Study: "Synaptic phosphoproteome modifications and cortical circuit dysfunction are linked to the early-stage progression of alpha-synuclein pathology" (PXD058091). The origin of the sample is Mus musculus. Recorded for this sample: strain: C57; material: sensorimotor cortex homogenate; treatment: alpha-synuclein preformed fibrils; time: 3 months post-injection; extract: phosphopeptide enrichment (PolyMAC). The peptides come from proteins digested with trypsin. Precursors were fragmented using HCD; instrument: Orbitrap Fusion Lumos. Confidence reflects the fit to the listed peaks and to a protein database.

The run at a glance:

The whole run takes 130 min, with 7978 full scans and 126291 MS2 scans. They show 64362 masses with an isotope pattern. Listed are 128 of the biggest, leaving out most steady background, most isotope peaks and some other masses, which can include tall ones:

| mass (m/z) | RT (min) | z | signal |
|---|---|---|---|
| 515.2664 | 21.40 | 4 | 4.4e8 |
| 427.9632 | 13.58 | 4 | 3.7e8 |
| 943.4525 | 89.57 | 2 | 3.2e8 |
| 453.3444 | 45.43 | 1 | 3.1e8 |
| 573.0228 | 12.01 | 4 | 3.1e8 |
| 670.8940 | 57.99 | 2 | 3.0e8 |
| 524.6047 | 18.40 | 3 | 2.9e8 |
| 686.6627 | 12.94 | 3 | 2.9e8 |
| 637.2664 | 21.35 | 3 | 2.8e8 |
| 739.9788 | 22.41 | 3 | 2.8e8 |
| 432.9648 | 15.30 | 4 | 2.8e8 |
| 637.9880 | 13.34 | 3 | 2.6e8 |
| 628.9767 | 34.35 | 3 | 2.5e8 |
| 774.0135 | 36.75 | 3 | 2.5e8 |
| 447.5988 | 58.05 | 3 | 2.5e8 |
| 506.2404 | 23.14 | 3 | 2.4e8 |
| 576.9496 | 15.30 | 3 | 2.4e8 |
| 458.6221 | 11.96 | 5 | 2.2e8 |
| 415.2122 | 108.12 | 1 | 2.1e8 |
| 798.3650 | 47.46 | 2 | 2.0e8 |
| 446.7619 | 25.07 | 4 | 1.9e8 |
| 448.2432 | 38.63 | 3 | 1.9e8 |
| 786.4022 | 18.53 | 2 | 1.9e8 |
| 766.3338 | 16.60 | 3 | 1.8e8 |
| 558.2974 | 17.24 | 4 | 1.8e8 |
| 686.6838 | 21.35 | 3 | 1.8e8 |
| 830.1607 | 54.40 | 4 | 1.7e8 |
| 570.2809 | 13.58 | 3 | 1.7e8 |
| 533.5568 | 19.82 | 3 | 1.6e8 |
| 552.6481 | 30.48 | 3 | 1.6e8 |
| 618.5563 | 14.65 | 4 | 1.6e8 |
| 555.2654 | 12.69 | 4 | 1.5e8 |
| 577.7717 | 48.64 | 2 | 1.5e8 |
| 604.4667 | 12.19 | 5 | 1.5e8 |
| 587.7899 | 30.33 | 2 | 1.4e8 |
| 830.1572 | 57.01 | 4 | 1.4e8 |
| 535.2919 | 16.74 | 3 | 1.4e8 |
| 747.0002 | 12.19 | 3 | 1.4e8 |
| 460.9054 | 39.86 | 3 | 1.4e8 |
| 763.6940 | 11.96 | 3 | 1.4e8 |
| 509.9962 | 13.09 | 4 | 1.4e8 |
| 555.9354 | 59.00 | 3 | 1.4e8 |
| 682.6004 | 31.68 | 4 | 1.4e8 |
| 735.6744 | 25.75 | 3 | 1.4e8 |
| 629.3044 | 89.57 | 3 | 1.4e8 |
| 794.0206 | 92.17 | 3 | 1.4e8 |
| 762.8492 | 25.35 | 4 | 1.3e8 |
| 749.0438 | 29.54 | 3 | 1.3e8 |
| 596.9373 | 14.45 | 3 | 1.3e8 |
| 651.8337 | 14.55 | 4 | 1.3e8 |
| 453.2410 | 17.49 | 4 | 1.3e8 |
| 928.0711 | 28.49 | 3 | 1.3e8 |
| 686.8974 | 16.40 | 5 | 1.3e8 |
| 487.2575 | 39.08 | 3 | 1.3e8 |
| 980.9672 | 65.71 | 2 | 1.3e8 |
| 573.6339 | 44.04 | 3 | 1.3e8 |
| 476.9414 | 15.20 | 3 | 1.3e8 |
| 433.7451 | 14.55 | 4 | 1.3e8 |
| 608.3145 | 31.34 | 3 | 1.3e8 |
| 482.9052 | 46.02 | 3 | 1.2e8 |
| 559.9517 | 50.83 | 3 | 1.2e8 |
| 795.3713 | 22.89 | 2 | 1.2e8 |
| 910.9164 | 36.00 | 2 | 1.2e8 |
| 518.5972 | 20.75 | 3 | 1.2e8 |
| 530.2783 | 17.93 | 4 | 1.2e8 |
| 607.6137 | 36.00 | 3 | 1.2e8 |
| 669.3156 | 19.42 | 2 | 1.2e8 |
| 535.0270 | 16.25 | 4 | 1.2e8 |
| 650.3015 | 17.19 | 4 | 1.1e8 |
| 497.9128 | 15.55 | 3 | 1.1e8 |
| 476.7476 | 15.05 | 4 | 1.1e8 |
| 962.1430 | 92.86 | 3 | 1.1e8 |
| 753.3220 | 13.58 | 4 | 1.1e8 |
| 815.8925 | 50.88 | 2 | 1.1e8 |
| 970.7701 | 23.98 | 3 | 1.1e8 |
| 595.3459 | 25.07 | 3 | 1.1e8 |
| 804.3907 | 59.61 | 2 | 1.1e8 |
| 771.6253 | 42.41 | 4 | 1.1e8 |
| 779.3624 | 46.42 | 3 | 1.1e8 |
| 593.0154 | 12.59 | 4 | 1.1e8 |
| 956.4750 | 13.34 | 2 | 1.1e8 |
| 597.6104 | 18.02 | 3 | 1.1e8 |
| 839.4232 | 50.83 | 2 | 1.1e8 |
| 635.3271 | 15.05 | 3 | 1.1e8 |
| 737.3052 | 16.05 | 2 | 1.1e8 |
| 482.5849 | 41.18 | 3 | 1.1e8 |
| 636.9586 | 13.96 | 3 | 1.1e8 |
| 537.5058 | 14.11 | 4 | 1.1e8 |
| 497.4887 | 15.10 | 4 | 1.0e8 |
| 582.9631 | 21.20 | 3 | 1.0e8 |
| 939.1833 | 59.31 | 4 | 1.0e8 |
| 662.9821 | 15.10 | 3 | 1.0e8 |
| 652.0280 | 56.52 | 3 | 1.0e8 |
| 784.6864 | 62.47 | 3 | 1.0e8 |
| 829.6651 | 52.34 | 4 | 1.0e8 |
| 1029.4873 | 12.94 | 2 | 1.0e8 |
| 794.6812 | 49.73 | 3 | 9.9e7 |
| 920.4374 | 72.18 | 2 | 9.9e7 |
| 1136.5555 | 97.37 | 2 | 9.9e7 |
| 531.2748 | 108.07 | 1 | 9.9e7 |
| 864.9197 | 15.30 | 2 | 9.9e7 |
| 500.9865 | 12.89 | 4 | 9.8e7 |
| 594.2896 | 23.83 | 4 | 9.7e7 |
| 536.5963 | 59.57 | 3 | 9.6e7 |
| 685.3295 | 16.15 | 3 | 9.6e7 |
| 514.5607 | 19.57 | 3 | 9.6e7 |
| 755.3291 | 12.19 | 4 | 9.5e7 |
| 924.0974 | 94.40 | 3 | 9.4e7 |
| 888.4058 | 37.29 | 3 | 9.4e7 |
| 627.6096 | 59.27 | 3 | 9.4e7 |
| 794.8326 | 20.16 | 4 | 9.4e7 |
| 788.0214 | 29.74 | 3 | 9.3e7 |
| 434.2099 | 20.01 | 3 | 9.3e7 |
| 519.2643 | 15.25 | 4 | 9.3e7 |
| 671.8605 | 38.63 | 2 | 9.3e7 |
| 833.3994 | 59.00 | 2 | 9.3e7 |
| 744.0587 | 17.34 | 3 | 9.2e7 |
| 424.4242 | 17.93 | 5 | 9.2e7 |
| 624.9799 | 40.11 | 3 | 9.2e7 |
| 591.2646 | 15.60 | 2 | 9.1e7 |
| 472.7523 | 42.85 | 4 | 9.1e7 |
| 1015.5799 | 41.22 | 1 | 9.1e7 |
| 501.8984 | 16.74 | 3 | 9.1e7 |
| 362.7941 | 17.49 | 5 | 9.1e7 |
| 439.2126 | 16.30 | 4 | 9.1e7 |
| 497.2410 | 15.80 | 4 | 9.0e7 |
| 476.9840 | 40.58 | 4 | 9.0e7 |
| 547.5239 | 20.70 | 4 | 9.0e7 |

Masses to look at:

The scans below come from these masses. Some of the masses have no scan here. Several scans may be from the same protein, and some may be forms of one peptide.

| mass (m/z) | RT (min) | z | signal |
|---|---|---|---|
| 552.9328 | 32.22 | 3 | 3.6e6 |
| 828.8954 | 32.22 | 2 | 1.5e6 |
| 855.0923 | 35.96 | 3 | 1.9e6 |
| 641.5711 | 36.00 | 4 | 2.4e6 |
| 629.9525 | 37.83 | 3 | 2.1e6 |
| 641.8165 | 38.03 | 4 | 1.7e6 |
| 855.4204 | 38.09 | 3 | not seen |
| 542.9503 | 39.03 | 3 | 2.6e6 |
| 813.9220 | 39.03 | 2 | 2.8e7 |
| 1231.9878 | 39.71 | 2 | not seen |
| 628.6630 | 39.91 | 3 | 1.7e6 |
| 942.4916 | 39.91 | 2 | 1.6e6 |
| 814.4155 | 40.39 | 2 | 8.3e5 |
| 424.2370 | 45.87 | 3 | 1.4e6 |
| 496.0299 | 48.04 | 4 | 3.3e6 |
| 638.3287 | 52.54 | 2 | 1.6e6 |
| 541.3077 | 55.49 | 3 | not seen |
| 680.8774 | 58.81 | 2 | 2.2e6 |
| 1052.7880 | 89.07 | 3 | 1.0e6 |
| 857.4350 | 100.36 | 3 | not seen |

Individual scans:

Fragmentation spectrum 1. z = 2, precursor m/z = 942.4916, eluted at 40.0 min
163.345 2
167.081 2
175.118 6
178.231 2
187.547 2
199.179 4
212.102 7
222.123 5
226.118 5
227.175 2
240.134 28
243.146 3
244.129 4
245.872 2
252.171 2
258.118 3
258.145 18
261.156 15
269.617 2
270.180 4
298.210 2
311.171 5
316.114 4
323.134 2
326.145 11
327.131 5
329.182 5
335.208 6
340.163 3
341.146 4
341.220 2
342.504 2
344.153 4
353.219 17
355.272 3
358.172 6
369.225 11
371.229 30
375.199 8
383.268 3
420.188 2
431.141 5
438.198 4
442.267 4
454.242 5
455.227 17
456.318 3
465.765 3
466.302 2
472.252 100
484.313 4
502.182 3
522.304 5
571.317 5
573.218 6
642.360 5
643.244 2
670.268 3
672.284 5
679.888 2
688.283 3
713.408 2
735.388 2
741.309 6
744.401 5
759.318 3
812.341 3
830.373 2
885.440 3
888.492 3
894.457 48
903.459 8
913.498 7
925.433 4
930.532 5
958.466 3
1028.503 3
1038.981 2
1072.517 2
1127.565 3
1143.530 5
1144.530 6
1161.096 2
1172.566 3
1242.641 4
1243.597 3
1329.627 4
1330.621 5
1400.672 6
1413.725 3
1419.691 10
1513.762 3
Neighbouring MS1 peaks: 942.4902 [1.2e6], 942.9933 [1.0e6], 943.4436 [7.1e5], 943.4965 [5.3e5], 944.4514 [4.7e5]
Peak labels: 261.156 = y2 +NK; 375.199 = y3 +N; 472.252 = y4 +P; 571.317 = y5 +V; 642.360 = y6 +A; 1143.530 = y11; 1329.627 = y13 +SV; 1400.672 = y14 +A; 1513.762 = y15 +I; 258.145 = b2 +EK; 371.229 = b3 +L; 484.313 = b4 +I; 243.146 = y2-H2O; 244.129 = y2-NH3; 358.172 = y3-NH3; 454.242 = y4-H2O; 455.227 = y4-NH3; 240.134 = b2-H2O; 353.219 = b3-H2O; 466.302 = b4-H2O; 456.318 = a4; 199.179 = internal LI-CO; 212.102 = internal PN; 227.175 = internal LI; 311.171 = internal VPN; 316.114 = internal DEA; 326.145 = internal PNN; 329.182 = internal ASVA; 355.272 = internal KLI; 431.141 = internal ADDE; 1144.530 = y11 M+1; 1330.621 = y13 M+1
Top hit: EKLIASVADDEAAVPNNK (prob. 99%)
From: L-lactate dehydrogenase B chain (Ldhb, P16125)

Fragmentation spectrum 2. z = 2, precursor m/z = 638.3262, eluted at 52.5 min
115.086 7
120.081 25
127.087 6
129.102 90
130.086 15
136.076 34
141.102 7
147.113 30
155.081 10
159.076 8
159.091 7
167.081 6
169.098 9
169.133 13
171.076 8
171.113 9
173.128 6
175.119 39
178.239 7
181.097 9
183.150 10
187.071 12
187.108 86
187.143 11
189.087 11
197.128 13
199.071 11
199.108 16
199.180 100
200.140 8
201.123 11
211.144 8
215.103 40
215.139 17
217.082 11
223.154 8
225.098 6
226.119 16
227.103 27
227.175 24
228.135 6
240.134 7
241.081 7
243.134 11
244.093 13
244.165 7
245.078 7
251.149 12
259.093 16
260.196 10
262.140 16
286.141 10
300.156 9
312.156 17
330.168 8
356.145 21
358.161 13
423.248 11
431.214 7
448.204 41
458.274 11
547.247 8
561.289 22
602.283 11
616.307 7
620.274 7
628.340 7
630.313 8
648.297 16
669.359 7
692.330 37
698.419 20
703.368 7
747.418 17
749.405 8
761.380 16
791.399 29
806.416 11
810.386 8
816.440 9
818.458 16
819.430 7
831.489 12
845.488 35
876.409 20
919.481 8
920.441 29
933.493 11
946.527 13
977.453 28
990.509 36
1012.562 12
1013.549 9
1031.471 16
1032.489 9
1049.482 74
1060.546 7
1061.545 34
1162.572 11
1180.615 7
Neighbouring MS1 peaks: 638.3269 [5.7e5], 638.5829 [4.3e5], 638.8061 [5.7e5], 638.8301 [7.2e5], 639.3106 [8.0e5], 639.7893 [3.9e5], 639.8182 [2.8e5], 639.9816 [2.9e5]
Peak labels: 147.113 = y1 +K; 262.140 = y2 +D; 448.204 = y4 +GE; 561.289 = y5 +I; 692.330 = y6 +M; 791.399 = y7 +V; 920.441 = y8 +E; 1049.482 = y9 +E; 1162.572 = y10 +I; 227.175 = b2 +LI; 129.102 = y1-H2O; 130.086 = y1-NH3; 1031.471 = y9-H2O; 199.180 = a2; 358.161 = internal EEV
Top hit: LIEEVMIGEDK (prob. 90%)
From: T-complex protein 1 subunit beta (Cct2, P80314)
Probable co-eluting peptide: DALTDLTGDAER (2+, m/z 638.80): 175.119 = y1; 187.071 = b2; 300.156 = b3; 547.247 = y5; 648.297 = y6; 761.380 = y7; 876.409 = y8; 977.453 = y9

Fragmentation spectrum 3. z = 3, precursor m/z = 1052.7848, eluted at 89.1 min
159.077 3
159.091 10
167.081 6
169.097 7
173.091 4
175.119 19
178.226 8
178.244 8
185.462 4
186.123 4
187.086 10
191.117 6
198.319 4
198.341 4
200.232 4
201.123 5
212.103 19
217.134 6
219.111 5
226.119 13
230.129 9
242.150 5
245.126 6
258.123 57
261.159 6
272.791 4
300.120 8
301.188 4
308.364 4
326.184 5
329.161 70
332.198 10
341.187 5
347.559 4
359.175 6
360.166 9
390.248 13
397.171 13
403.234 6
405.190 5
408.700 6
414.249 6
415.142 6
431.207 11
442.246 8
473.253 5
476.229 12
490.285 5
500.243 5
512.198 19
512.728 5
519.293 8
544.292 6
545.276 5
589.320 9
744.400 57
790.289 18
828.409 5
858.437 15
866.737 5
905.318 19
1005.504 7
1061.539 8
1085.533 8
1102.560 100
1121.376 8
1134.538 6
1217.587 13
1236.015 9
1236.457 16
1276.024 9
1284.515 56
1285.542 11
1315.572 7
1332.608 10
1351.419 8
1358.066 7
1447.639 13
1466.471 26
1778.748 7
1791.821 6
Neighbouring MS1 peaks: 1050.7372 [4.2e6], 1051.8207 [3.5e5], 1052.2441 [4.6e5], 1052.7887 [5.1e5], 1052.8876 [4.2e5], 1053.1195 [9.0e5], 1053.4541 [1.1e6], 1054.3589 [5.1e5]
Peak labels: 175.119 = y1 +R; 390.248 = y3 +SK; 519.293 = y4 +E; 744.400 = y6 +PQ; 858.437 = y7 +N; 1005.504 = y8 +F; 1102.560 = y9 +P; 1217.587 = y10 +D; 1332.608 = y11 +D; 1447.639 = y12 +D; 1778.748 = y15 +DTD; 1236.015 = y21++; 1284.515 = y22++ +P; 1358.066 = y23++ +F; 258.123 = b2 +AW; 329.161 = b3 +A; 442.246 = b4 +L; 589.320 = b5 +F; 1085.533 = y9-NH3; 1315.572 = y11-NH3; 1276.024 = y22-NH3++; 230.129 = a2; 414.249 = a4; 212.103 = internal NP; 217.134 = internal FP-CO; 226.119 = internal PQ; 245.126 = internal FP; 261.159 = internal LF; 300.120 = internal PSD; 332.198 = internal ALF; 397.171 = internal PPSD; 415.142 = internal PSDD; 512.198 = internal PPSDD; 159.091 = imm W
Top hit: AWALFPPSDDYDDTDDDDPFNPQESKR (prob. 99%)
From: Protein tweety homolog 1 (Ttyh1, Q9D3A9)

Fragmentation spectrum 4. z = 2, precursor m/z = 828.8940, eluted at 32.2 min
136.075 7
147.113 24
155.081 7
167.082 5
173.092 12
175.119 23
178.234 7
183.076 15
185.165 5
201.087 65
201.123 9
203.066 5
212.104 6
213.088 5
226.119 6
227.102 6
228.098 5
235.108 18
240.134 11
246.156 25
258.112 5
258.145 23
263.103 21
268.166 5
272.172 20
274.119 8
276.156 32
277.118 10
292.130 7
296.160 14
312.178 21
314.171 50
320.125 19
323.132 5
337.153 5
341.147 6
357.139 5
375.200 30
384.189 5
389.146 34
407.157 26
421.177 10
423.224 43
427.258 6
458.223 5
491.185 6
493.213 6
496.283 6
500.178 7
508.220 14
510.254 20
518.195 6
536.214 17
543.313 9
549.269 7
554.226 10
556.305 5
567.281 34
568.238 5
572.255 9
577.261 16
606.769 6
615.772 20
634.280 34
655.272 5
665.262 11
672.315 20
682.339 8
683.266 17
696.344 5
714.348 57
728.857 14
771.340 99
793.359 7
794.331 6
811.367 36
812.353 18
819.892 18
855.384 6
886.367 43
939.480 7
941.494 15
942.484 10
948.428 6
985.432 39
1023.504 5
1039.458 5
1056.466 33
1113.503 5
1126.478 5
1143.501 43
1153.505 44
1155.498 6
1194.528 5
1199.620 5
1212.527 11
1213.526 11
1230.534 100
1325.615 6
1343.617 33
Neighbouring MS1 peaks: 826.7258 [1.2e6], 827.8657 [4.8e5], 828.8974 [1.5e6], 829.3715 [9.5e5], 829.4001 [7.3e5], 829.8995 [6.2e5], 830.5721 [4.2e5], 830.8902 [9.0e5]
Peak labels: 175.119 = y1 +R; 246.156 = y2 +A; 375.200 = y3 +E; 577.261 = y5 +SD; 634.280 = y6 +G; 771.340 = y7 +H; 886.367 = y8 +D; 985.432 = y9 +V; 1056.466 = y10 +A; 1143.501 = y11 +S; 572.255 = y11++; 1230.534 = y12 +S; 615.772 = y12++; 1343.617 = y13 +L; 672.315 = y13++; 728.857 = y14++ +L; 201.087 = b2 +EA; 314.171 = b3 +L; 427.258 = b4 +L; 1023.504 = b10; 1039.458 = y10-NH3; 1126.478 = y11-NH3; 1212.527 = y12-H2O; 606.769 = y12-H2O++; 1325.615 = y13-H2O; 183.076 = b2-H2O; 296.160 = b3-H2O; 496.283 = b5-H2O; 173.092 = a2; 819.892 = p-H2O++; 201.123 = internal LS; 203.066 = internal SD; 240.134 = internal SAV-H2O; 258.145 = internal SAV; 1213.526 = y12-H2O M+1
Top hit: EALLSSAVDHGSDEAR (prob. 99%)
From: T-complex protein 1 subunit beta (Cct2, P80314)

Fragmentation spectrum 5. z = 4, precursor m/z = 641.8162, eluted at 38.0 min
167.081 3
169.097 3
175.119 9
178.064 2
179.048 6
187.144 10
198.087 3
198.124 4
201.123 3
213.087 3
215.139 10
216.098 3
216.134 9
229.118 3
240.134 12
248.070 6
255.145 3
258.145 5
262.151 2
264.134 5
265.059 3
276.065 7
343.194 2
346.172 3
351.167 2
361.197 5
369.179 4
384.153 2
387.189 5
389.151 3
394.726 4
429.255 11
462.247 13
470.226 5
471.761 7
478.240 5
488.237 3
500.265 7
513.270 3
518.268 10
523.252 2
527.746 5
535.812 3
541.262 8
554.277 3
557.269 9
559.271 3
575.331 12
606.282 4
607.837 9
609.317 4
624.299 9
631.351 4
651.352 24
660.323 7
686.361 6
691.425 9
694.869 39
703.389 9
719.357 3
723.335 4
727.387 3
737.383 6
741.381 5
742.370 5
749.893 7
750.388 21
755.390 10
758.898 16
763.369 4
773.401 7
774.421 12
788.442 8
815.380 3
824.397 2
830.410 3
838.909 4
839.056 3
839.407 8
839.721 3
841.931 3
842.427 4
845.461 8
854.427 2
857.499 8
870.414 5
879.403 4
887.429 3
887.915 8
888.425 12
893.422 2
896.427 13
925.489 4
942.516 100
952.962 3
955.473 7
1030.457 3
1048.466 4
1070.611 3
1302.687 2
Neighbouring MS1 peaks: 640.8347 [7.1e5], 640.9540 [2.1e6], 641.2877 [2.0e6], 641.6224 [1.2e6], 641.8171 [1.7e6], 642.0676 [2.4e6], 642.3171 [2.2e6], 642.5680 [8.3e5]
Peak labels: 175.119 = y1 +R; 361.197 = y2 +W; 462.247 = y3 +T; 575.331 = y4 +L; 703.389 = y5 +Q; 774.421 = y6 +A; 845.461 = y7 +A; 942.516 = y8 +P; 471.761 = y8++; 1070.611 = y9 +K; 535.812 = y9++; 607.837 = y11++ +GS; 651.352 = y12++ +S; 694.869 = y13++ +S; 758.898 = y14++ +Q; 838.909 = y15++ +C[Carbamidomethyl]; 896.427 = y16++ +N[Deamidated]; 952.962 = y17++ +L; 258.145 = b2 +EK; 387.189 = b3 +E; 488.237 = b4 +T; 559.271 = b5 +A; 660.323 = b6 +T; 773.401 = b7 +L; 888.425 = b8 +N[Deamidated]; 1048.466 = b9 +C[Carbamidomethyl]; 686.361 = y5-NH3; 343.194 = y5-H2O++; 925.489 = y8-NH3; 749.893 = y14-H2O++; 750.388 = y14-NH3++; 830.410 = y15-NH3++; 887.429 = y16-H2O++; 887.915 = y16-NH3++; 240.134 = b2-H2O; 369.179 = b3-H2O; 470.226 = b4-H2O; 541.262 = b5-H2O; 755.390 = b7-H2O; 870.414 = b8-H2O; 1030.457 = b9-H2O; 169.097 = internal PA; 187.144 = internal TL-CO; 198.087 = internal QS-H2O; 198.124 = internal SK-H2O; 201.123 = internal LN[Deamidated]-CO; 215.139 = internal TL; 216.098 = internal QS; 216.134 = internal SK; 229.118 = internal LN[Deamidated]; 248.070 = internal N[Deamidated]C[Carbamidomethyl]-CO; 276.065 = internal N[Deamidated]C[Carbamidomethyl]; 389.151 = internal LN[Deamidated]C[Carbamidomethyl]; 839.407 = y15++ M+1
Top hit: EKETATLN[Deamidated]C[Carbamidomethyl]QSSGSKPAAQLTWR (prob. 99%)
From: Cell adhesion molecule 3 (Cadm3, Q99N28)

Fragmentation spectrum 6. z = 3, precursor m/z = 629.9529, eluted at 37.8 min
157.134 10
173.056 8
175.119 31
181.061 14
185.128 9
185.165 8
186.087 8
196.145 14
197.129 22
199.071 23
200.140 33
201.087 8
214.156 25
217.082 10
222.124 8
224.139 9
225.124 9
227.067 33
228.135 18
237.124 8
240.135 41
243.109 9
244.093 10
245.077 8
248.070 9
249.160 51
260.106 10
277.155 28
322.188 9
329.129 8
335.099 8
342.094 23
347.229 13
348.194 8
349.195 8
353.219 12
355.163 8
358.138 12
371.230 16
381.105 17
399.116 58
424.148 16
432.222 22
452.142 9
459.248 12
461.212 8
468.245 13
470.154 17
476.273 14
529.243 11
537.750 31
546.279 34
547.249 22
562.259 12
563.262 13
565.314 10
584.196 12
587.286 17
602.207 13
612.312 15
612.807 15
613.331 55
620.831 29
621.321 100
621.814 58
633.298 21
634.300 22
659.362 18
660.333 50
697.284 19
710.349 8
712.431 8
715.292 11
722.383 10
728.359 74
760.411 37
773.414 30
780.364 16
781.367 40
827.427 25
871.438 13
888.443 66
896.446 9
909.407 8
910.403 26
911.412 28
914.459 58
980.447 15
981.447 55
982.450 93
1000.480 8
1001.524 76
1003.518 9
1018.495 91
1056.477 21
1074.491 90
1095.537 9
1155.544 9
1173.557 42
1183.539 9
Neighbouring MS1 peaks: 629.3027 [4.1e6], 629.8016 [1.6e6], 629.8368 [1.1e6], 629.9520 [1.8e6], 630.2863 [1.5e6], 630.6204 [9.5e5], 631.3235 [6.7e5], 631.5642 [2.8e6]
Peak labels: 347.229 = y3 +SLK; 476.273 = y4 +E; 613.331 = y5 +H; 728.359 = y6 +N[Deamidated]; 827.427 = y7 +V; 914.459 = y8 +S; 1074.491 = y9 +C[Carbamidomethyl]; 537.750 = y9++; 1173.557 = y10 +V; 587.286 = y10++; 245.077 = b2 +ED; 602.207 = b6; 715.292 = b7 +I; 459.248 = y4-NH3; 710.349 = y6-H2O; 896.446 = y8-H2O; 1056.477 = y9-H2O; 1155.544 = y10-H2O; 227.067 = b2-H2O; 342.094 = b3-H2O; 399.116 = b4-H2O; 470.154 = b5-H2O; 584.196 = b6-H2O; 697.284 = b7-H2O; 217.082 = a2; 243.109 = internal GAN; 244.093 = internal DGA; 358.138 = internal DGAN
Top hit: EDDGANIVC[Carbamidomethyl]SVN[Deamidated]HESLK (prob. 99%)
From: Cell adhesion molecule 3 (Cadm3, Q99N28)

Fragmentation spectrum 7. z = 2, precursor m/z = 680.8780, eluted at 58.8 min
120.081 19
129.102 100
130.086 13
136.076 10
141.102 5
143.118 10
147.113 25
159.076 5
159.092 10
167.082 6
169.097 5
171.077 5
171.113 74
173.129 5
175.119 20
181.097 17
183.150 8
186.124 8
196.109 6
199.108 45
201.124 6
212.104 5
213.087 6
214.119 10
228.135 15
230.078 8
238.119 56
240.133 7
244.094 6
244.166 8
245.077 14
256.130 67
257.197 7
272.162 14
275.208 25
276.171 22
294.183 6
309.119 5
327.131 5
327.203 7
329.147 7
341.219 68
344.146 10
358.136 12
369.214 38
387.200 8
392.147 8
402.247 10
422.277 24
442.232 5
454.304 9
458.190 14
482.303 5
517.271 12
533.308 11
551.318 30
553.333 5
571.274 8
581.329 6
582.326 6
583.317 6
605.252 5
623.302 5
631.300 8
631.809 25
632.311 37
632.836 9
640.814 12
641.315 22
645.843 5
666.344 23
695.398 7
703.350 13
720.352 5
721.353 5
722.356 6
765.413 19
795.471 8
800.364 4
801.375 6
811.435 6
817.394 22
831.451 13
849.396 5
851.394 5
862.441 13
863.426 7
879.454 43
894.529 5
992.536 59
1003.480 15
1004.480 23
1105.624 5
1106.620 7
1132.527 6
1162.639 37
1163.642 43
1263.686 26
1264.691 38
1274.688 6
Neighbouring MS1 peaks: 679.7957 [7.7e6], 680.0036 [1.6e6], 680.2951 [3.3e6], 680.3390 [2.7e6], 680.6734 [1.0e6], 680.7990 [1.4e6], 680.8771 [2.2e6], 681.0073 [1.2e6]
Peak labels: 147.113 = y1 +K; 275.208 = y2 +K; 422.277 = y3 +F; 551.318 = y4 +E; 666.344 = y5 +D; 765.413 = y6 +V; 879.454 = y7 +N; 992.536 = y8 +L; 1105.624 = y9 +I; 1162.639 = y10 +G; 1263.686 = y11 +T; 199.108 = b2 +PT; 256.130 = b3 +G; 369.214 = b4 +I; 482.303 = b5 +L; 695.398 = b7 +NV; 129.102 = y1-H2O; 130.086 = y1-NH3; 257.197 = y2-H2O; 533.308 = y4-H2O; 862.441 = y7-NH3; 181.097 = b2-H2O; 238.119 = b3-H2O; 171.113 = a2; 228.135 = a3; 341.219 = a4; 454.304 = a5; 159.076 = internal TG; 186.124 = internal NV-CO; 214.119 = internal NV; 245.077 = internal DE; 272.162 = internal TGI; 276.171 = internal FK; 327.203 = internal LNV; 329.147 = internal NVD; 344.146 = internal VDE; 392.147 = internal DEF; 442.232 = internal LNVD; 458.190 = internal NVDE; 120.081 = imm F; 1106.620 = y9 M+1; 1163.642 = y10 M+1; 1264.691 = y11 M+1
Top hit: PTGILNVDEFKK (prob. 99%)
From: Neuron-specific calcium-binding protein hippocalcin (Hpca, P84075)

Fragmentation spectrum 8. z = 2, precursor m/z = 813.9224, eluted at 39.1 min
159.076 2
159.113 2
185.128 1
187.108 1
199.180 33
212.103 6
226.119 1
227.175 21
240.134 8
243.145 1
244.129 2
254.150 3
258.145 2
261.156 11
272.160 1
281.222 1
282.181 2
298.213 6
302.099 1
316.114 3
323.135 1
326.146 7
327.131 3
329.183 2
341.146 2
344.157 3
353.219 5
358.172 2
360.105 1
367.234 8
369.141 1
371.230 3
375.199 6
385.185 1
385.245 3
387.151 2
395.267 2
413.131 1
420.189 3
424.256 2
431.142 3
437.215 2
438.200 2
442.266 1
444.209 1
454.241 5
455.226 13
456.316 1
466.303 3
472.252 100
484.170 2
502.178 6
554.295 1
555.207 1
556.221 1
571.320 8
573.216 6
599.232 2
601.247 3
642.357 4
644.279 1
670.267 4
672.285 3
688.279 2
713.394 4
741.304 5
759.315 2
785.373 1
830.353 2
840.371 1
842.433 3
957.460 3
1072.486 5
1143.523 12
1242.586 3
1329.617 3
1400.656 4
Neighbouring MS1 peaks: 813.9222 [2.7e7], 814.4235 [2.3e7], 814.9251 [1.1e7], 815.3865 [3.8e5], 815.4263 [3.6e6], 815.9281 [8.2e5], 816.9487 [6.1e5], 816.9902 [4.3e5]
Against scan 1, the neutral mass is about 257.14 Da lighter. Recurring here: scan 1's y2, y3, y4, y5, y6, y11, y13 and y14. Shifted by that mass: that scan's b4 to 227.175 (b2 here).
Peak labels: 261.156 = y2 +NK; 375.199 = y3 +N; 472.252 = y4 +P; 571.320 = y5 +V; 642.357 = y6 +A; 713.394 = y7 +A; 842.433 = y8 +E; 957.460 = y9 +D; 1072.486 = y10 +D; 1143.523 = y11 +A; 1242.586 = y12 +V; 1329.617 = y13 +S; 1400.656 = y14 +A; 227.175 = b2 +LI; 298.213 = b3 +A; 385.245 = b4 +S; 243.145 = y2-H2O; 244.129 = y2-NH3; 358.172 = y3-NH3; 454.241 = y4-H2O; 455.226 = y4-NH3; 554.295 = y5-NH3; 367.234 = b4-H2O; 466.303 = b5-H2O; 199.180 = a2; 159.076 = internal AS; 159.113 = internal SV-CO; 185.128 = internal IA; 187.108 = internal SV; 212.103 = internal PN; 240.134 = internal ASV-H2O; 254.150 = internal IAS-H2O; 258.145 = internal ASV; 272.160 = internal IAS; 302.099 = internal ADD; 316.114 = internal DEA; 326.146 = internal PNN; 329.183 = internal ASVA; 360.105 = internal DDE; 371.230 = internal IASV; 387.151 = internal DEAA; 431.142 = internal ADDE
Top hit: LIASVADDEAAVPNNK (prob. 99%)
From: L-lactate dehydrogenase B chain (Ldhb, P16125)

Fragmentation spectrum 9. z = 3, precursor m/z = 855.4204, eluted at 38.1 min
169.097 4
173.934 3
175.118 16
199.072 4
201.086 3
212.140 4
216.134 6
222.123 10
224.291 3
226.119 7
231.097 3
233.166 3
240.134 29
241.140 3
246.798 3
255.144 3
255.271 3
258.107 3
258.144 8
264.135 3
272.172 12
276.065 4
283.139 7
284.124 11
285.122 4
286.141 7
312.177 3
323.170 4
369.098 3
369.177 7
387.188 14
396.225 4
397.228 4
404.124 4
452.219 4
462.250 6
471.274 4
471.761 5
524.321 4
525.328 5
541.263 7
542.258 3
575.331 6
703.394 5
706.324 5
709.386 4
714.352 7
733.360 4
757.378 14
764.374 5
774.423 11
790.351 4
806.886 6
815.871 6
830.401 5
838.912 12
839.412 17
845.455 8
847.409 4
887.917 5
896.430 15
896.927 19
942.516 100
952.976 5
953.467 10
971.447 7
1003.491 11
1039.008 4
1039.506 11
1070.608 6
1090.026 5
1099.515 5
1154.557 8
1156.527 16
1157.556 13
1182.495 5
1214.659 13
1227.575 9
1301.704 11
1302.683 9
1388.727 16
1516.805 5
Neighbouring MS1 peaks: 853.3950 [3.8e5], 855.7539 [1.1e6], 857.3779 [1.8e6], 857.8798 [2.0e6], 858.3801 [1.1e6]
The same neutral mass as scan 5, at another charge and at about the same time. The peaks in common include that scan's y6, y7, y8, y8++, y9, y15++, y16++ and y17++.
Peak labels: 175.118 = y1 +R; 462.250 = y3 +TW; 575.331 = y4 +L; 703.394 = y5 +Q; 774.423 = y6 +A; 845.455 = y7 +A; 942.516 = y8 +P; 471.761 = y8++; 1070.608 = y9 +K; 1214.659 = y11 +GS; 1301.704 = y12 +S; 1388.727 = y13 +S; 1516.805 = y14 +Q; 838.912 = y15++ +C[Carbamidomethyl]; 896.430 = y16++ +N[Deamidated]; 952.976 = y17++ +L; 1003.491 = y18++ +T; 1039.008 = y19++ +A; 258.144 = b2 +EK; 387.188 = b3 +E; 830.401 = y15-NH3++; 887.917 = y16-NH3++; 240.134 = b2-H2O; 369.177 = b3-H2O; 541.263 = b5-H2O; 169.097 = internal PA; 216.134 = internal SK; 231.097 = internal ET; 276.065 = internal N[Deamidated]C[Carbamidomethyl]; 404.124 = internal N[Deamidated]C[Carbamidomethyl]Q; 839.412 = y15++ M+1; 896.927 = y16++ M+1
Top hit: EKETATLN[Deamidated]C[Carbamidomethyl]QSSGSKPAAQLTWR (prob. 95%)
From: Cell adhesion molecule 3 (Cadm3, Q99N28)

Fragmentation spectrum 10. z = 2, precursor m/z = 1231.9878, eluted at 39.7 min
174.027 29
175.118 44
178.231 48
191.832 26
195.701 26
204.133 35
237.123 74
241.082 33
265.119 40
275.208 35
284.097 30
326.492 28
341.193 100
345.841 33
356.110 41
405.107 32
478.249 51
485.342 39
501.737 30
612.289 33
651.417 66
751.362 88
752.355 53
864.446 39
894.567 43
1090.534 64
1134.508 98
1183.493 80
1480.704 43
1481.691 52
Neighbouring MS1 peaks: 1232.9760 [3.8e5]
Peak labels: 204.133 = y2 +GK; 341.193 = y3 +H; 478.249 = y4 +H; 751.362 = y6 +SW; 864.446 = y7 +I; 1090.534 = y9 +PE; 265.119 = b2 +TY; 1480.704 = y13-H3PO4; 237.123 = a2; 405.107 = internal C[Carbamidomethyl]ED
Top hit: TYSEC[Carbamidomethyl]EDGTYS[Phospho]PEISWHHGK (prob. 80%) or TYSEC[Carbamidomethyl]EDGT[Phospho]YSPEISWHHGK (prob. 5%)
The doubt is over which residue is modified.
From: Phosphatidylserine synthase 1 (Ptdss1, Q99LH2)

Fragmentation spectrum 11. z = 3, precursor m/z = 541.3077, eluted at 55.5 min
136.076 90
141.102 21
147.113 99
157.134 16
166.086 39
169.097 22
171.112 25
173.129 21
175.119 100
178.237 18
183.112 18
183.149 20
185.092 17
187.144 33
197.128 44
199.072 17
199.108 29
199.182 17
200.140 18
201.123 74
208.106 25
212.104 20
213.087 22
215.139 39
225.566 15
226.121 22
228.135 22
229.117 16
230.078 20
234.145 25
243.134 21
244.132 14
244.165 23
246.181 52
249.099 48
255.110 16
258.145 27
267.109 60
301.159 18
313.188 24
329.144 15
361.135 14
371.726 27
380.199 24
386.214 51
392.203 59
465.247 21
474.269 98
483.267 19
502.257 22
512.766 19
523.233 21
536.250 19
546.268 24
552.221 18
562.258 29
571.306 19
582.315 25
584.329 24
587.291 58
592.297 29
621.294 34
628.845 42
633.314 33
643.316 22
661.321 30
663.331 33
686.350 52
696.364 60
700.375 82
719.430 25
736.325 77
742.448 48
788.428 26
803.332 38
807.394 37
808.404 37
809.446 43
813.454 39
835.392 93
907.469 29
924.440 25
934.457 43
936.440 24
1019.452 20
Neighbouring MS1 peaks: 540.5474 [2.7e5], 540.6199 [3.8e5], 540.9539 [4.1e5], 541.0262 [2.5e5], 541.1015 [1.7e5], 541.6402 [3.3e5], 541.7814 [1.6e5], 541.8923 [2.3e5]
Peak labels: 175.119 = y1 +R; 386.214 = y4 +PGG; 587.291 = y6 +SN; 700.375 = y7 +L; 813.454 = y8 +L; 229.117 = b2 +DL; 582.315 = b5 +KPQ; 696.364 = b6 +N; 809.446 = b7 +I; 201.123 = a2
Top hit: DLKPQNILLSNPGGR (prob. 99%)
From: Serine/threonine-protein kinase ULK1 (Ulk1, O70405)

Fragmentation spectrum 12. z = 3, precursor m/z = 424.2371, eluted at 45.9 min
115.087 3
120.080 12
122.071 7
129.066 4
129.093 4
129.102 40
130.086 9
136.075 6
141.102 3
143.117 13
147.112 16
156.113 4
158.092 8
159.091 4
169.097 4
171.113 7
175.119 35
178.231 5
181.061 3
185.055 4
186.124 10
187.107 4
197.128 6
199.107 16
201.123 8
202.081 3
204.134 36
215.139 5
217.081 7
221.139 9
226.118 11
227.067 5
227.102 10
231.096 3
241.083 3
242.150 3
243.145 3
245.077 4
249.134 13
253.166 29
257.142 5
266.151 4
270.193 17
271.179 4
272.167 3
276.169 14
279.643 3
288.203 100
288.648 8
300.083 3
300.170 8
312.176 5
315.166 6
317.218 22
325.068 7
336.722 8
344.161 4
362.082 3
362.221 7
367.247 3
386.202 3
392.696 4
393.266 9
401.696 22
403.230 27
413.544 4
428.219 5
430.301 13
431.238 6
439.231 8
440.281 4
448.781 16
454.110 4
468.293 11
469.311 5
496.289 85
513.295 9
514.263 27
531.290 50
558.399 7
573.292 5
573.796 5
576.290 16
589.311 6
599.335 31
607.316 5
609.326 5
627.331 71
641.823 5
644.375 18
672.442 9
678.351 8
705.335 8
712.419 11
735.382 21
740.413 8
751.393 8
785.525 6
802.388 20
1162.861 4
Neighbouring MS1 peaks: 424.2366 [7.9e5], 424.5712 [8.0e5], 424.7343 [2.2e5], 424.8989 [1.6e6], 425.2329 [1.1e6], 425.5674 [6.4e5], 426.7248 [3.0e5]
Peak labels: 175.119 = y1 +R; 288.203 = y2 +L; 403.230 = y3 +D; 531.290 = y4 +Q; 266.151 = y4++; 644.375 = y5 +L; 270.193 = b2 +LR; 367.247 = b3 +P; 496.289 = b4 +E; 627.331 = b5 +M; 740.413 = b6 +L; 158.092 = y1-NH3; 271.179 = y2-NH3; 386.202 = y3-NH3; 514.263 = y4-NH3; 257.142 = y4-H2O++; 253.166 = b2-NH3; 609.326 = b5-H2O; 468.293 = a4; 599.335 = a5; 712.419 = a6; 199.107 = internal PE-CO; 227.102 = internal PE; 242.150 = internal LQ
Top hit: LRPEMLQDLR (prob. 99%)
From: Neuron-specific calcium-binding protein hippocalcin (Hpca, P84075)

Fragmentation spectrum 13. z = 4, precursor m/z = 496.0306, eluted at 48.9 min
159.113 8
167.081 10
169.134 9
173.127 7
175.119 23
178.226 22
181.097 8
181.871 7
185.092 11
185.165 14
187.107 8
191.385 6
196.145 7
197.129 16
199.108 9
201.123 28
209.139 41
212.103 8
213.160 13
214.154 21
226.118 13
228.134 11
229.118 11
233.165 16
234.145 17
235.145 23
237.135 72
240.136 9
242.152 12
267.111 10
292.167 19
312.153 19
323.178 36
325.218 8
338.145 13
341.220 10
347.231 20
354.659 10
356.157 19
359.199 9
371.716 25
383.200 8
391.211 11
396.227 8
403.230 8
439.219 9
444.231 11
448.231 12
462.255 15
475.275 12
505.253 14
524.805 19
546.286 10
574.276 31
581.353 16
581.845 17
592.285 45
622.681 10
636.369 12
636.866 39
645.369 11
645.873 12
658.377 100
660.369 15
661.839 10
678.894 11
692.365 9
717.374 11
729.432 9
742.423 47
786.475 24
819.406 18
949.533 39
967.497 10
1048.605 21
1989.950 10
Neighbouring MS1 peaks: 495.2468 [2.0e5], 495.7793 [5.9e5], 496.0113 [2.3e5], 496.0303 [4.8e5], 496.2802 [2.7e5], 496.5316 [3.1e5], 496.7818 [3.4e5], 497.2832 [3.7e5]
Peak labels: -
Top hit: unidentified

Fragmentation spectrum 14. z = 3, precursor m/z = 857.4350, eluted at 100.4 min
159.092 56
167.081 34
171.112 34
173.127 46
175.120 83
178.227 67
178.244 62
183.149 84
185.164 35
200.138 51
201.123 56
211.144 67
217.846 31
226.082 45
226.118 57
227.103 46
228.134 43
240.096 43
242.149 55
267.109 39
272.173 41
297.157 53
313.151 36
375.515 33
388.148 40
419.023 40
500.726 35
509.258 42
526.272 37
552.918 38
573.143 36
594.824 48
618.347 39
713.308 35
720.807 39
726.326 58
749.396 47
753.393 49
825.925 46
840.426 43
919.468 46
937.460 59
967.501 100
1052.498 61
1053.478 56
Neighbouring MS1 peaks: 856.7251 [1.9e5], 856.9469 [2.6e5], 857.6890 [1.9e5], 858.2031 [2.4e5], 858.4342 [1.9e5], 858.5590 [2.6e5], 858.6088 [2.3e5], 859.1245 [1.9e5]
Peak labels: -
Top hit: no confident match

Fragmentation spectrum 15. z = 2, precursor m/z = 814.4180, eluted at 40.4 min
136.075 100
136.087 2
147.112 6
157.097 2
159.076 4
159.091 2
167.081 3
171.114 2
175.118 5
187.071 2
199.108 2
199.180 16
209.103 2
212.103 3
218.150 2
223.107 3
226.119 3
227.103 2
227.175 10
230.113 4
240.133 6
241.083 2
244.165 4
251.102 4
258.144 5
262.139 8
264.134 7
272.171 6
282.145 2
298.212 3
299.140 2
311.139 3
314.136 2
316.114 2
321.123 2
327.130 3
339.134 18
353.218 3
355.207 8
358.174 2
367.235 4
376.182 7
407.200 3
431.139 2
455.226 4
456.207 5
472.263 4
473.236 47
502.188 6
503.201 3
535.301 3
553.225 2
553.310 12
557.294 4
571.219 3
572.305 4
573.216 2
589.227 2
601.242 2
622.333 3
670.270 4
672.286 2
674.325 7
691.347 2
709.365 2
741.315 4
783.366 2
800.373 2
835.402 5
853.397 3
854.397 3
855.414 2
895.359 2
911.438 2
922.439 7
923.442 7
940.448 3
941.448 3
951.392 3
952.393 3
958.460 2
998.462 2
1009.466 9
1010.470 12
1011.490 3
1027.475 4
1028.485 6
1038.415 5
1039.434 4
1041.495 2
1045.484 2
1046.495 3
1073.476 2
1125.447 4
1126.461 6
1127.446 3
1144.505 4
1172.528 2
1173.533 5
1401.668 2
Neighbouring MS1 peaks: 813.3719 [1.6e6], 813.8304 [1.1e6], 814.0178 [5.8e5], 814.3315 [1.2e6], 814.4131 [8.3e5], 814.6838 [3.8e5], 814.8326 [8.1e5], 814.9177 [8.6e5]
Relative to scan 8, the neutral mass is about 0.99 Da heavier. Shared peaks include that scan's b2 and b3. Moved by the same mass: that scan's y2 to 262.139, y3 to 376.182, y4 to 473.236, y5 to 572.305, y9 to 958.460.
Peak labels: 147.112 = y1 +K; 262.139 = y2 +N[Deamidated]; 376.182 = y3 +N; 473.236 = y4 +P; 572.305 = y5 +V; 958.460 = y9; 1073.476 = y10 +D; 1144.505 = y11 +A; 1401.668 = y14 +ASV; 227.175 = b2 +LI; 298.212 = b3 +A; 358.174 = y3-H2O; 455.226 = y4-H2O; 456.207 = y4-NH3; 940.448 = y9-H2O; 367.235 = b4-H2O; 199.180 = a2; 240.133 = internal ASV-H2O; 258.144 = internal ASV; 316.114 = internal DEA; 327.130 = internal PNN[Deamidated]; 431.139 = internal ADDE
Top hit: LIASVADDEAAVPNN[Deamidated]K (prob. 85%)
From: L-lactate dehydrogenase B chain (Ldhb, P16125)

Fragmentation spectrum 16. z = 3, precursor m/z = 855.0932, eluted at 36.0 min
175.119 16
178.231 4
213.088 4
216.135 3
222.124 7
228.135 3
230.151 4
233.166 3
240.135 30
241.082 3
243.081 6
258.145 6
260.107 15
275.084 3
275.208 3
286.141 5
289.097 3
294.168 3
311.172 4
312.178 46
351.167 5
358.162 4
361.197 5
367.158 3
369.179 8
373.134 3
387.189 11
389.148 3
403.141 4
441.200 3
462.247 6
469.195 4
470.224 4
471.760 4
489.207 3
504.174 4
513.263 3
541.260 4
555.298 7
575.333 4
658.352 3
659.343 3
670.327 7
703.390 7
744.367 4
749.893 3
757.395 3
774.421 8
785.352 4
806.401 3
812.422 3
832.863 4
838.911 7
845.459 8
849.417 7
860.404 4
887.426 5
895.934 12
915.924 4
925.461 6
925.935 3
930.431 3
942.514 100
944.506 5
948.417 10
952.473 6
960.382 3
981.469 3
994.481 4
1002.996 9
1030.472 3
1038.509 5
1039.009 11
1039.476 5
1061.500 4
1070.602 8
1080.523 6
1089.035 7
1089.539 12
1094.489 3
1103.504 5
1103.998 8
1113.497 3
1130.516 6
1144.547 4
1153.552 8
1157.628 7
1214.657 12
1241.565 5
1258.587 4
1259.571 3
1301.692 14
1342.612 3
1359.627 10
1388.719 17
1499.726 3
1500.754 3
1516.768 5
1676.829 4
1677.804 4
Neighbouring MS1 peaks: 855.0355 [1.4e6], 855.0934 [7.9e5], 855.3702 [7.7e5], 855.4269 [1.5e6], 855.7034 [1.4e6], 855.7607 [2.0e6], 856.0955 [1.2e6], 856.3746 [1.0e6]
Relative to scan 5, the neutral mass is about 0.98 Da lighter. The peaks in common include that scan's y4, y5, y6, y7, y8, y8++, y9 and y15++. Moved by the same mass, divided by the ion's charge: that scan's y16++ to 895.934, y17++ to 952.473.
Peak labels: 175.119 = y1 +R; 361.197 = y2 +W; 462.247 = y3 +T; 575.333 = y4 +L; 703.390 = y5 +Q; 774.421 = y6 +A; 845.459 = y7 +A; 942.514 = y8 +P; 471.760 = y8++; 1070.602 = y9 +K; 1157.628 = y10 +S; 1214.657 = y11 +G; 1301.692 = y12 +S; 1388.719 = y13 +S; 1516.768 = y14 +Q; 1676.829 = y15 +C[Carbamidomethyl]; 838.911 = y15++; 895.934 = y16++ +N; 952.473 = y17++ +L; 1002.996 = y18++ +T; 1038.509 = y19++ +A; 1089.035 = y20++ +T; 1153.552 = y21++ +E; 258.145 = b2 +EK; 387.189 = b3 +E; 757.395 = y6-NH3; 749.893 = y14-H2O++; 887.426 = y16-NH3++; 994.481 = y18-NH3++; 1080.523 = y20-NH3++; 1144.547 = y21-H2O++; 240.135 = b2-H2O; 369.179 = b3-H2O; 470.224 = b4-H2O; 541.260 = b5-H2O; 230.151 = a2; 849.417 = p-NH3+++; 216.135 = internal SK; 228.135 = internal LN; 289.097 = internal C[Carbamidomethyl]Q; 403.141 = internal NC[Carbamidomethyl]Q; 1039.009 = y19++ M+1; 1089.539 = y20++ M+1
Top hit: EKETATLNC[Carbamidomethyl]QSSGSKPAAQLTWR (prob. 99%)
From: Cell adhesion molecule 3 (Cadm3, Q99N28)

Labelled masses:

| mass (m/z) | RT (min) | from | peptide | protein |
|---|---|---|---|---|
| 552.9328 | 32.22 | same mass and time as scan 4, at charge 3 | EALLSSAVDHGSDEAR | Cct2 |
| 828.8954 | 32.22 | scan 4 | EALLSSAVDHGSDEAR | Cct2 |
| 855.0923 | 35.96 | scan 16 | EKETATLNC[Carbamidomethyl]QSSGSKPAAQLTWR | Cadm3 |
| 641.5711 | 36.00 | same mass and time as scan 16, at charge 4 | EKETATLNC[Carbamidomethyl]QSSGSKPAAQLTWR | Cadm3 |
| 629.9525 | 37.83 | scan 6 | EDDGANIVC[Carbamidomethyl]SVN[Deamidated]HESLK | Cadm3 |
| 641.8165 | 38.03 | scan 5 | EKETATLN[Deamidated]C[Carbamidomethyl]QSSGSKPAAQLTWR | Cadm3 |
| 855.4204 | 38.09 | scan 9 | EKETATLN[Deamidated]C[Carbamidomethyl]QSSGSKPAAQLTWR | Cadm3 |
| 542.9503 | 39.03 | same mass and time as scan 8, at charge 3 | LIASVADDEAAVPNNK | Ldhb |
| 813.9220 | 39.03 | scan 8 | LIASVADDEAAVPNNK | Ldhb |
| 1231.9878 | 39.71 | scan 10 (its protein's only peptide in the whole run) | TYSEC[Carbamidomethyl]EDGTYS[Phospho]PEISWHHGK (site uncertain) | Ptdss1 (rests on one peptide) |
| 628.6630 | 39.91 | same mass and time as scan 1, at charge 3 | EKLIASVADDEAAVPNNK | Ldhb |
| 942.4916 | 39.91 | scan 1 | EKLIASVADDEAAVPNNK | Ldhb |
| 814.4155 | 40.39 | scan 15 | LIASVADDEAAVPNN[Deamidated]K | Ldhb |
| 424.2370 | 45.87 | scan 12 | LRPEMLQDLR | Hpca |
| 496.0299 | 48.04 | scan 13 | no label | - |
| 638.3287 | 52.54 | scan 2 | LIEEVMIGEDK | Cct2 |
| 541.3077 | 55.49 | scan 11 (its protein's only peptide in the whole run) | DLKPQNILLSNPGGR | Ulk1 (rests on one peptide) |
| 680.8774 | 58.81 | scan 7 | PTGILNVDEFKK | Hpca |
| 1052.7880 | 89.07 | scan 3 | AWALFPPSDDYDDTDDDDPFNPQESKR | Ttyh1 |
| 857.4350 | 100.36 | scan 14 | no label | - |

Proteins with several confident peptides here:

- Scans 1, 8 and 15: 2 peptides of L-lactate dehydrogenase B chain (Ldhb, P16125). These scans cover residues 6-23 of its 334 residues.
- Scans 2 and 4: 2 peptides of T-complex protein 1 subunit beta (Cct2, P80314). These scans cover residues 139-154 and 348-358 of its 535 residues.
- Scans 5, 6, 9 and 16: 2 peptides of Cell adhesion molecule 3 (Cadm3, Q99N28). These scans cover residues 142-164 and 199-215 of its 396 residues.
- Scans 7 and 12: 2 peptides of Neuron-specific calcium-binding protein hippocalcin (Hpca, P84075). These scans cover residues 8-17 and 39-50 of its 193 residues.